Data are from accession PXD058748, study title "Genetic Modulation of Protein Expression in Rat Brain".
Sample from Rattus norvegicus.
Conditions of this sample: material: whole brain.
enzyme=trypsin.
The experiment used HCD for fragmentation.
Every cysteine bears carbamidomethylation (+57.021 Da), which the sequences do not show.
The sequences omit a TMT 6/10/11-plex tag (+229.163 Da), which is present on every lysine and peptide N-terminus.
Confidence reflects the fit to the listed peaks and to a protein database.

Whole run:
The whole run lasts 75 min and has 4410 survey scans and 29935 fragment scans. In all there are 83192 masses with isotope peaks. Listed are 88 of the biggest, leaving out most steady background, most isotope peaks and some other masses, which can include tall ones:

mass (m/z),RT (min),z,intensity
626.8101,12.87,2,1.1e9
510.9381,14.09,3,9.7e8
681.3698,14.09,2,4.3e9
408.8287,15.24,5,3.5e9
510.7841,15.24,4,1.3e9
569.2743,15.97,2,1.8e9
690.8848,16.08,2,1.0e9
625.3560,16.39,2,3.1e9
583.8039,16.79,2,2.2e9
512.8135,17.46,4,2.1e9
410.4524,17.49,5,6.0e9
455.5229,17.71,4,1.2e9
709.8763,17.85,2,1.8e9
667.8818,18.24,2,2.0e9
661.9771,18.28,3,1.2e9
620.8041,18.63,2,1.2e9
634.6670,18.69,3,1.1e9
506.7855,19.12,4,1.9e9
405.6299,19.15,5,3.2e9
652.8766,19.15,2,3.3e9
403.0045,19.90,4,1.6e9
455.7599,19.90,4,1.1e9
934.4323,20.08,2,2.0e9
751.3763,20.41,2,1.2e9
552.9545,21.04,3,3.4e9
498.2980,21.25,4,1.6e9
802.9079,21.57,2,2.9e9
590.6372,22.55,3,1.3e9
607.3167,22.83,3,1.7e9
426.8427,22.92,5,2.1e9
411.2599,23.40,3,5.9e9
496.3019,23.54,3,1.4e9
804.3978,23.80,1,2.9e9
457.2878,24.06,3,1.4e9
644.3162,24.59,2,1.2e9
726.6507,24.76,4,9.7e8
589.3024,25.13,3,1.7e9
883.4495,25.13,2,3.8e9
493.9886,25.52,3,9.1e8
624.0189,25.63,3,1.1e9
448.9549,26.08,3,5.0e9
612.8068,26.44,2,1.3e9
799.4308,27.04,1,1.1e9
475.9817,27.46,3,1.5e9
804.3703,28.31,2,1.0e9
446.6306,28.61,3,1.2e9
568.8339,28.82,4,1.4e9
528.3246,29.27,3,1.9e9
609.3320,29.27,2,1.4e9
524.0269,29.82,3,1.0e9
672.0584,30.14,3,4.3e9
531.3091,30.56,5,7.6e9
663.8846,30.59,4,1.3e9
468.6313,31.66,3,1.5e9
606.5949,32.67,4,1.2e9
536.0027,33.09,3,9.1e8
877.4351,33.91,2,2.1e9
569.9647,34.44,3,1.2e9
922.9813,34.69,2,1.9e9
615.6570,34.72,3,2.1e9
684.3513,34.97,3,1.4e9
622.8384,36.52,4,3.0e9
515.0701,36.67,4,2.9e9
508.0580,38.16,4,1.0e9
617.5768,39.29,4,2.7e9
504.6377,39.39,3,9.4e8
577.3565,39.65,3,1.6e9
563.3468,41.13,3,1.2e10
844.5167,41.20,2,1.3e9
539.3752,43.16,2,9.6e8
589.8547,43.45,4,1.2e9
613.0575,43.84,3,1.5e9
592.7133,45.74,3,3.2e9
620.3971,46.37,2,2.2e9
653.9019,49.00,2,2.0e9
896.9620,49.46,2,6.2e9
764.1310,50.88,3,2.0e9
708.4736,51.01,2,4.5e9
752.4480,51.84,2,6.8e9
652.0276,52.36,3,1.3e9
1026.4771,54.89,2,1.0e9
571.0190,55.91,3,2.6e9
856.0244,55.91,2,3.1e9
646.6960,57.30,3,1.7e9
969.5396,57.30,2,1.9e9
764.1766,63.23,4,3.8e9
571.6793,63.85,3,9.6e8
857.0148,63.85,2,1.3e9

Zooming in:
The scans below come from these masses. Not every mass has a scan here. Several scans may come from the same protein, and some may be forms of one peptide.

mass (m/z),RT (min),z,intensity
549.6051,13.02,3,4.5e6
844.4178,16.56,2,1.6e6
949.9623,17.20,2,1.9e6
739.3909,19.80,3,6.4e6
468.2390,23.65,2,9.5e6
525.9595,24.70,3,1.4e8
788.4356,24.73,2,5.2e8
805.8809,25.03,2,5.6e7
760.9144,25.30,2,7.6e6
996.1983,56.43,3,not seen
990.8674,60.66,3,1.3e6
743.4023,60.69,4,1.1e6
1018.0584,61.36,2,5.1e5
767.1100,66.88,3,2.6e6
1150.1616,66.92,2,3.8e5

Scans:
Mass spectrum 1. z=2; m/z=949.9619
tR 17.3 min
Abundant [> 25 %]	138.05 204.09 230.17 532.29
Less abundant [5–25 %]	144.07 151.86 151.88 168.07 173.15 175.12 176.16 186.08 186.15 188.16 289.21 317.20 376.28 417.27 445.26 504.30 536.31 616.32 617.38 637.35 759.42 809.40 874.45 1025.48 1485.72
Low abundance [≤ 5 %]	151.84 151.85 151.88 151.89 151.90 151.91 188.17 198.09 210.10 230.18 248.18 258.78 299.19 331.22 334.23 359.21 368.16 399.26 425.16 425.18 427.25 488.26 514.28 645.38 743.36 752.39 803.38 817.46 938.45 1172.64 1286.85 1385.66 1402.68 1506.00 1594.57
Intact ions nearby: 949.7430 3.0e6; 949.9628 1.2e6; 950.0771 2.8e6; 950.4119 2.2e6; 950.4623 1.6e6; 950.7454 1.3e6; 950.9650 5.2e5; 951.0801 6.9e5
Annotated peaks:
y1 376.28
y2 536.31
y3 637.35
y4 752.39
y5 809.40
y6 938.45
y7 1025.48
b1 317.20
b2 445.26
b3 532.29
b4 645.38
b5 759.42
b6 874.45
b2-H2O 427.25
b3-H2O 514.28
a1 289.21
a2 417.27
a3 504.30
a4 617.38
cleaved tag 230.17
ID: SQSINDSEGDTCK (99%)
Source protein: Voltage-gated inwardly rectifying potassium channel KCNH7 (Kcnh7, O54852)

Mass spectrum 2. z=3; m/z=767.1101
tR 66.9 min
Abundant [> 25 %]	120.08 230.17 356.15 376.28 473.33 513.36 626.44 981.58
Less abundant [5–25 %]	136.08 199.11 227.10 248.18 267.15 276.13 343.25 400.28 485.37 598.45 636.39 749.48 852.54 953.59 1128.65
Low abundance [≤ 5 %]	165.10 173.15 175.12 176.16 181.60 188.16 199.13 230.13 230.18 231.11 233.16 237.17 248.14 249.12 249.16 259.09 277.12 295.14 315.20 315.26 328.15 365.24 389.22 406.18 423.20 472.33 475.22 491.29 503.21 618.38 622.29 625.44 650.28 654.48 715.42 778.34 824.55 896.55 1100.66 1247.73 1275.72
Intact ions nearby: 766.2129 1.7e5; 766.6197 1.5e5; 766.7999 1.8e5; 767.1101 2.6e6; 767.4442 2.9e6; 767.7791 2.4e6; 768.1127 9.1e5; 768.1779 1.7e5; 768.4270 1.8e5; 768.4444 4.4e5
Annotated peaks:
y1 376.28
y2 473.33
y2^2 237.17
y3 636.39
y4 749.48
y5 896.55
b1 343.25
b2 400.28
b3 513.36
b4 626.44
b6 852.54
b7 981.58
b8 1128.65
b9 1275.72
y3-H2O 618.38
a1 315.26
a3 485.37
a4 598.45
a6 824.55
a7 953.59
a8 1100.66
a9 1247.73
internal-PE-CO 199.11
internal-PE 227.10
internal-FQ-CO 248.14
internal-EF-CO 249.12
internal-EE 259.09
internal-FF-CO 267.15
internal-FQ 276.13
internal-EF 277.12
internal-FF 295.14
internal-PEE 356.15
internal-QFL 389.22
internal-FFQ 423.20
internal-PEEF 503.21
internal-PEEFF 650.28
internal-PEEFFQ 778.34
Imm-F 120.08
Imm-Y 136.08
cleaved tag 230.17
ID: LGLIPEEFFQFLYPK (99%)
Source protein: ATP synthase peripheral stalk subunit b, mitochondrial (Atp5pb, P19511)

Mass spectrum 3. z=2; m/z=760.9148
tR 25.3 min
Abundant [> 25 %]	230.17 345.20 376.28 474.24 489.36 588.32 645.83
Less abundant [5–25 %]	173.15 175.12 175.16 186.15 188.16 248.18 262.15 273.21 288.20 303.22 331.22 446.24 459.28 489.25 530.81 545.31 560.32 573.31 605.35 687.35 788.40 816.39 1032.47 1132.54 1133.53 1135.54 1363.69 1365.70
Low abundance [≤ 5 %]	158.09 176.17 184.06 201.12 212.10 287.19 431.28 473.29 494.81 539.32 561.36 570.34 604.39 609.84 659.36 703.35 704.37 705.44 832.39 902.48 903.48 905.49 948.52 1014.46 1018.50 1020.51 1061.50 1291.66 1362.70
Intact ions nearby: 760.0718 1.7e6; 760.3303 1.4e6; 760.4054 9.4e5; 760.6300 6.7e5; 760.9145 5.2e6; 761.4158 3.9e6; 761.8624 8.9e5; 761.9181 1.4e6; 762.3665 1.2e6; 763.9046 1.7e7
Annotated peaks:
y1 376.28
y2 489.36
y3 604.39
y4 705.44
y6 948.52
b1 345.20
b2 474.24
b3 573.31
b4 687.35
b5 816.39
b7 1032.47
b7-H2O 1014.46
a2 446.24
a3 545.31
a4 659.36
a5 788.40
cleaved tag 230.17
ID: DEVNETDLK (99%)
Source protein: Amino acid transporter heavy chain SLC3A2 (Slc3a2, Q794F9)

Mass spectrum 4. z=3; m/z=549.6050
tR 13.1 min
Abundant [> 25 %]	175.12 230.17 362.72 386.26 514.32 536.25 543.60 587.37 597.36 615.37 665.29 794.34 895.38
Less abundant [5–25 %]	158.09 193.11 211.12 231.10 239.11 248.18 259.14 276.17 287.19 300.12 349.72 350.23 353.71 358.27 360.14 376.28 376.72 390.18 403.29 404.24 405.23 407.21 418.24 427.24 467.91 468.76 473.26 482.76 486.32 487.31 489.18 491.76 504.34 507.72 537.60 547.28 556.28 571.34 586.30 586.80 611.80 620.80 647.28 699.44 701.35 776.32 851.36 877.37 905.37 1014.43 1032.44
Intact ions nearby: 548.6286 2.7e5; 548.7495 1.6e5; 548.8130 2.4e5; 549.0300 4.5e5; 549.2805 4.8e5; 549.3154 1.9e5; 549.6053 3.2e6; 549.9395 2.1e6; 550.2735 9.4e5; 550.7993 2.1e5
Annotated peaks:
y1 175.12
y2 276.17
y3 407.21
y4 536.25
y5 665.29
y6 794.34
y7 895.38
y8 1032.44
b1 287.19
b2 386.26
b3 514.32
b4 615.37
b5^2 376.72
b6^2 427.24
b7^2 491.76
b8^2 556.28
b9^2 620.80
y1-NH3 158.09
y2-NH3 259.14
y3-NH3 390.18
y5-H2O 647.28
y6-H2O 776.32
y7-H2O 877.37
y8-H2O 1014.43
y8-H2O^2 507.72
b4-H2O 597.36
b6-H2O^2 418.24
b7-H2O^2 482.76
b8-H2O^2 547.28
b9-H2O^2 611.80
a2 358.27
a3 486.32
a4 587.37
precursor-H2O^3 543.60
internal-TH-CO 211.12
internal-TE 231.10
internal-TH 239.11
internal-TEE 360.14
internal-TEEE 489.18
cleaved tag 230.17
ID: GVQTHTEEEMTR (99%)
Source protein: Follistatin-related protein 1 (Fstl1, Q62632)

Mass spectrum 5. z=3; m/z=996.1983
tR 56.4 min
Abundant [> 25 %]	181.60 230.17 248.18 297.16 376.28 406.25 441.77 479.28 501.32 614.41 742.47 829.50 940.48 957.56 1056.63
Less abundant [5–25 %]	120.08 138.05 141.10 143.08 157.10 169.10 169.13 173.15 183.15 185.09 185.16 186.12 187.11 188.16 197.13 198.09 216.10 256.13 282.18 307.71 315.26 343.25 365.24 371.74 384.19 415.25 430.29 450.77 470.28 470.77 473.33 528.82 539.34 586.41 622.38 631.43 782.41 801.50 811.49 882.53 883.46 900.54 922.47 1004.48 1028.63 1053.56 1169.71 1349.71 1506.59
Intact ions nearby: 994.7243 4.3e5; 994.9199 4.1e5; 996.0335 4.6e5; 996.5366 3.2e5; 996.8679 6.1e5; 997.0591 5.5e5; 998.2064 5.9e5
Annotated peaks:
y1 376.28
y2 539.34
y6 1004.48
b1 343.25
b2 430.29
b3 501.32
b4 614.41
b5 742.47
b6 829.50
b7 900.54
b8 957.56
b9 1056.63
b10 1169.71
y3-CH4SO 622.38
y4-CH4SO 782.41
y5-CH4SO 883.46
y6-CH4SO 940.48
y7-CH4SO 1053.56
y10-CH4SO 1349.71
b6-H2O 811.49
b7-H2O 882.53
a1 315.26
a3 473.33
a4 586.41
a6 801.50
a9 1028.63
internal-PA-CO 141.10
internal-GV 157.10
internal-PA 169.10
internal-SP 185.09
internal-VS 187.11
internal-QS-H2O 198.09
internal-QS 216.10
internal-SPA 256.13
internal-PAQ 297.16
internal-SPAQ 384.19
cleaved tag 230.17
ID: ISALQSAGVIVSMSPAQLGTCM(+15.99)YK (95%)
Source protein: Succinate--CoA ligase [ADP/GDP-forming] subunit alpha, mitochondrial (Suclg1, P13086)

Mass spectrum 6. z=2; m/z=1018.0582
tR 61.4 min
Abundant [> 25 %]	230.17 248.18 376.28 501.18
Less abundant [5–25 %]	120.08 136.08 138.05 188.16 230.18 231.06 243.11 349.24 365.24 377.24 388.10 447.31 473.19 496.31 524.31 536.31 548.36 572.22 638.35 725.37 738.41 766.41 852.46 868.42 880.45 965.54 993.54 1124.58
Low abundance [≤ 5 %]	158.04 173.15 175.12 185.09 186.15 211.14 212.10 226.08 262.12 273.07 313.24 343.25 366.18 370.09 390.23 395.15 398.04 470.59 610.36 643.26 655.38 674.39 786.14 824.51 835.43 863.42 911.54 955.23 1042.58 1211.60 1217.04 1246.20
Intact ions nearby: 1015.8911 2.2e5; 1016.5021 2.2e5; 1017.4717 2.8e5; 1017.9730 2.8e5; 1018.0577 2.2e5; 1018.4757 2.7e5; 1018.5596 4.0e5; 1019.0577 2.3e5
Annotated peaks:
y1 376.28
y2 447.31
y3 548.36
y5 824.51
y6 911.54
y7 1042.58
b1 377.24
b2 524.31
b3 638.35
b4 766.41
b5 880.45
b6 993.54
b7 1124.58
b8 1211.60
b5-NH3 863.42
a1 349.24
a2 496.31
a3 610.36
a4 738.41
a5 852.46
a6 965.54
Imm-F 120.08
Imm-Y 136.08
cleaved tag 230.17
ID: FFNQNIMSYITAK (99%)
Source protein: Striatin-interacting protein 1 (Strip1, G3V8E2)

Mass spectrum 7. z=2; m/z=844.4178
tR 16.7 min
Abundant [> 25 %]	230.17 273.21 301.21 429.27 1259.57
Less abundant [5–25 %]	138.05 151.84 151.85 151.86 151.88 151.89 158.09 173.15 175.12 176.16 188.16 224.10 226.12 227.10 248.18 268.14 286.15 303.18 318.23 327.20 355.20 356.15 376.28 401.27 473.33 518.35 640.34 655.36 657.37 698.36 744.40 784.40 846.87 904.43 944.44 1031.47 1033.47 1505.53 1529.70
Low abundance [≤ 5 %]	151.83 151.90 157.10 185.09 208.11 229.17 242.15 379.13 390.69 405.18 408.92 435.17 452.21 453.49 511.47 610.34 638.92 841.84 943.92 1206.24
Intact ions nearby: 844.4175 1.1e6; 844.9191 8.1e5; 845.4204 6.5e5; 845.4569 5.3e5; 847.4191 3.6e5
Annotated peaks:
y1 175.12
y2 303.18
y6 657.37
y7 744.40
y8 904.43
y9 1033.47
y11 1259.57
b1 301.21
b2 429.27
b4 655.36
b5 784.40
b6 944.44
b7 1031.47
y1-NH3 158.09
y2-NH3 286.15
y6-NH3 640.34
a1 273.21
a2 401.27
internal-SP-CO 157.10
internal-SP 185.09
internal-QP 226.12
internal-PE 227.10
internal-LQ 242.15
internal-PSGL 355.20
internal-PEE 356.15
cleaved tag 230.17
ID: AQPEECSPSGLQR (99%)
Source protein: Voltage-gated inwardly rectifying potassium channel KCNH7 (Kcnh7, O54852)

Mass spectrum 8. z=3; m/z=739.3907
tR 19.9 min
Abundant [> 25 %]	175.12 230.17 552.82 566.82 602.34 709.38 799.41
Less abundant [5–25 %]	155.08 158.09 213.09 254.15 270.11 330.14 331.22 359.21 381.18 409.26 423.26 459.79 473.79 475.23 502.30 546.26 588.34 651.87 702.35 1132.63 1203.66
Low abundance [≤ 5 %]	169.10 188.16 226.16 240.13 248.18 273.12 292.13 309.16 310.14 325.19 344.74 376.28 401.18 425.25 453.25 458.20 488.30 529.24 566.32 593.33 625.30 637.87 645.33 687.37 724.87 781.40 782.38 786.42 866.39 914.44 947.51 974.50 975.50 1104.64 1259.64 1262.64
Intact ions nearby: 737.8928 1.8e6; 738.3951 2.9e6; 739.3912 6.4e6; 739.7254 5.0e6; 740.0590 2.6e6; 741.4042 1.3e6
Annotated peaks:
y1 175.12
y5 475.23
y6 546.26
y7 645.33
y8 702.35
y9 799.41
y10 914.44
b1 359.21
b3^2 423.26
b4^2 473.79
b5^2 502.30
b6 1132.63
b6^2 566.82
b7 1203.66
b7^2 602.34
b8^2 651.87
b9^2 709.38
b11^2 786.42
y1-NH3 158.09
y2-NH3 273.12
y3-NH3 330.14
y4-NH3 401.18
y5-NH3 458.20
y6-NH3 529.24
y9-H2O 781.40
y9-NH3 782.38
b7-H2O^2 593.33
a1 331.22
a6 1104.64
internal-PG 155.08
internal-DP 213.09
internal-PGV 254.15
internal-DPG 270.11
internal-PGVA 325.19
internal-PGVAGA 453.25
cleaved tag 230.17
ID: EKETGEAVDPGVAGAGDR (99%)
Source protein: Glutamate-rich 5 (Erich5, F1M6T7)

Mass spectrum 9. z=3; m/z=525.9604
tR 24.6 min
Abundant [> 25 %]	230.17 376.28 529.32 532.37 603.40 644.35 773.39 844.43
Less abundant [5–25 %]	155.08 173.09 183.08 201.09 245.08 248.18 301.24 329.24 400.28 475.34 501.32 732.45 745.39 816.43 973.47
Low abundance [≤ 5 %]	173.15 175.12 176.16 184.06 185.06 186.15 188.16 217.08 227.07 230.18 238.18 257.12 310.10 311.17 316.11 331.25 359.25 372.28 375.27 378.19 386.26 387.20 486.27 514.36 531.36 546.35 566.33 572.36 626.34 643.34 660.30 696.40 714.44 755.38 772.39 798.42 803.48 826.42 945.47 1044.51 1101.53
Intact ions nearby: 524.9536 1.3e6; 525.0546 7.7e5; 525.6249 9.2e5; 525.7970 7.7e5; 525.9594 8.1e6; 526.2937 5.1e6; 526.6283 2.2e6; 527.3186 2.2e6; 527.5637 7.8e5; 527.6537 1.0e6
Annotated peaks:
y1 376.28
y2 475.34
y2^2 238.18
y3 532.37
y4 603.40
y5 732.45
y6 803.48
b1 329.24
b2 400.28
b3 529.32
b4 644.35
b5 773.39
b6 844.43
b7 973.47
b8 1044.51
b9 1101.53
y1-NH3 359.25
y3-H2O 514.36
y5-H2O 714.44
b4-H2O 626.34
b5-H2O 755.38
b6-H2O 826.42
a1 301.24
a2 372.28
a3 501.32
a5 745.39
a6 816.43
a7 945.47
internal-AE-CO 173.09
internal-AE-H2O 183.08
internal-AE 201.09
internal-ED-CO 217.08
internal-ED-H2O 227.07
internal-ED 245.08
internal-AED 316.11
cleaved tag 230.17
ID: VAEDEAEAGVK (99%)
Source protein: Amino acid transporter heavy chain SLC3A2 (Slc3a2, Q794F9)

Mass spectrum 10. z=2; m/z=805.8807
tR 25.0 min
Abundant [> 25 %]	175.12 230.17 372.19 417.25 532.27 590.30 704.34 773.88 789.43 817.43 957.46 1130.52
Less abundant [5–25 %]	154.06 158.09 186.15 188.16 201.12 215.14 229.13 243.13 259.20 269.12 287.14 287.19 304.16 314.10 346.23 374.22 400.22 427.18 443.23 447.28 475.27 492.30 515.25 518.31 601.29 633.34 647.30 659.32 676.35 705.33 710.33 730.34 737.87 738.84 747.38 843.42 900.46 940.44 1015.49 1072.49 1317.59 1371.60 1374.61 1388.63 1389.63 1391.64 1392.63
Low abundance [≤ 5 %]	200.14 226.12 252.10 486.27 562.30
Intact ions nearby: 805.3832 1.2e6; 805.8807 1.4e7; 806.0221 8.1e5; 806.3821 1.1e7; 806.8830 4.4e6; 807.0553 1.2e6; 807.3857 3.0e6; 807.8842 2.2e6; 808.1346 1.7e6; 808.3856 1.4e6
Annotated peaks:
y1 175.12
y2 304.16
y3 417.25
y4 532.27
y5 647.30
b1 287.19
b2 374.22
b3 475.27
b4 590.30
b5 704.34
b6 817.43
y1-NH3 158.09
y2-NH3 287.14
y3-NH3 400.22
y4-NH3 515.25
y6-CH4SO 730.34
y7-CH4SO 843.42
y8-CH4SO 957.46
y9-CH4SO 1072.49
b7-CH4SO 900.46
b8-CH4SO 1015.49
b9-CH4SO 1130.52
a1 259.20
a2 346.23
a3 447.28
a4 562.30
a5 676.35
a6 789.43
precursor-CH4SO^2 773.88
internal-IE-CO 215.14
internal-IE 243.13
cleaved tag 230.17
ID: GSTDNLM(+15.99)DDIER (99%)
Source protein: T-complex protein 1 subunit theta (Cct8, D4ACB8)

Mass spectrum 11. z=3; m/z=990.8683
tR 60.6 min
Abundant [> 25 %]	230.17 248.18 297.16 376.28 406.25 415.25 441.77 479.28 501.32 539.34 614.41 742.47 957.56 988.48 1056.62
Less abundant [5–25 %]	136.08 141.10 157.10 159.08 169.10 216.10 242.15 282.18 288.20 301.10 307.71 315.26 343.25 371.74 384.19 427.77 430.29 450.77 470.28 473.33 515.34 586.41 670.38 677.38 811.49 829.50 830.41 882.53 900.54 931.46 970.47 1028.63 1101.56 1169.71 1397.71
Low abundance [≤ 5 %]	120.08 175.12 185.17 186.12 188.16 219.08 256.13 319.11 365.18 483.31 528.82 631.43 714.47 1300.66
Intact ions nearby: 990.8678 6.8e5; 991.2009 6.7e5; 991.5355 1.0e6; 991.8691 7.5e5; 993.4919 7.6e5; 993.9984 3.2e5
Relative to scan 5, the neutral mass is about 15.99 Da lighter. Recurring here: that scan's b5, b6, b7, b8, b9, b10, y1 and y2. Shifted by that mass: that scan's y6 to 988.48.
Annotated peaks:
y1 376.28
y2 539.34
y3 670.38
y4 830.41
y5 931.46
y6 988.48
y7 1101.56
y9 1300.66
y10 1397.71
b1 343.25
b2 430.29
b3 501.32
b4 614.41
b5 742.47
b6 829.50
b7 900.54
b8 957.56
b9 1056.62
b10 1169.71
y6-H2O 970.47
b3-H2O 483.31
b6-H2O 811.49
b7-H2O 882.53
a1 315.26
a3 473.33
a4 586.41
a5 714.47
a9 1028.63
internal-PA-CO 141.10
internal-GV 157.10
internal-SA 159.08
internal-PA 169.10
internal-QS 216.10
internal-SM 219.08
internal-LQ 242.15
internal-SPA 256.13
internal-PAQ 297.16
internal-GTC-H2O 301.10
internal-GTC 319.11
internal-SPAQ 384.19
Imm-Y 136.08
cleaved tag 230.17
ID: ISALQSAGVIVSMSPAQLGTCMYK (99%)
Source protein: Succinate--CoA ligase [ADP/GDP-forming] subunit alpha, mitochondrial (Suclg1, P13086)

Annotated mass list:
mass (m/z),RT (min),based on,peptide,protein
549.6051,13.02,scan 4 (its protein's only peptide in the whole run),GVQTHTEEEMTR,Fstl1 (rests on one peptide)
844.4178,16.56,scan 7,AQPEECSPSGLQR,Kcnh7
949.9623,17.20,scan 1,SQSINDSEGDTCK,Kcnh7
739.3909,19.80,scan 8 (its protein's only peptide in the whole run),EKETGEAVDPGVAGAGDR,Erich5 (rests on one peptide)
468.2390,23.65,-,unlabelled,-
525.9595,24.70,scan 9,VAEDEAEAGVK,Slc3a2
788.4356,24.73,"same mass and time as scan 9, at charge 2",VAEDEAEAGVK,Slc3a2
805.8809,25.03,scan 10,GSTDNLM(+15.99)DDIER,Cct8
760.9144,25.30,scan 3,DEVNETDLK,Slc3a2
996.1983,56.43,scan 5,ISALQSAGVIVSMSPAQLGTCM(+15.99)YK,Suclg1
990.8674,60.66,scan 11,ISALQSAGVIVSMSPAQLGTCMYK,Suclg1
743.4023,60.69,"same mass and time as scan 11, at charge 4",ISALQSAGVIVSMSPAQLGTCMYK,Suclg1
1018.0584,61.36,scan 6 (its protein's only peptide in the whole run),FFNQNIMSYITAK,Strip1 (rests on one peptide)
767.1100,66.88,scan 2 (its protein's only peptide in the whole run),LGLIPEEFFQFLYPK,Atp5pb (rests on one peptide)
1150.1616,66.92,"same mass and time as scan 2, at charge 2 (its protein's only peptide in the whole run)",LGLIPEEFFQFLYPK,Atp5pb (rests on one peptide)

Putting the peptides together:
- Scans 1 and 7: 2 peptides of Voltage-gated inwardly rectifying potassium channel KCNH7 (Kcnh7, O54852). These scans cover residues 872-884 and 1001-1013 of its 1195 residues.
- Scans 3 and 9: 2 peptides of Amino acid transporter heavy chain SLC3A2 (Slc3a2, Q794F9). These scans cover residues 43-53 and 163-171 of its 527 residues.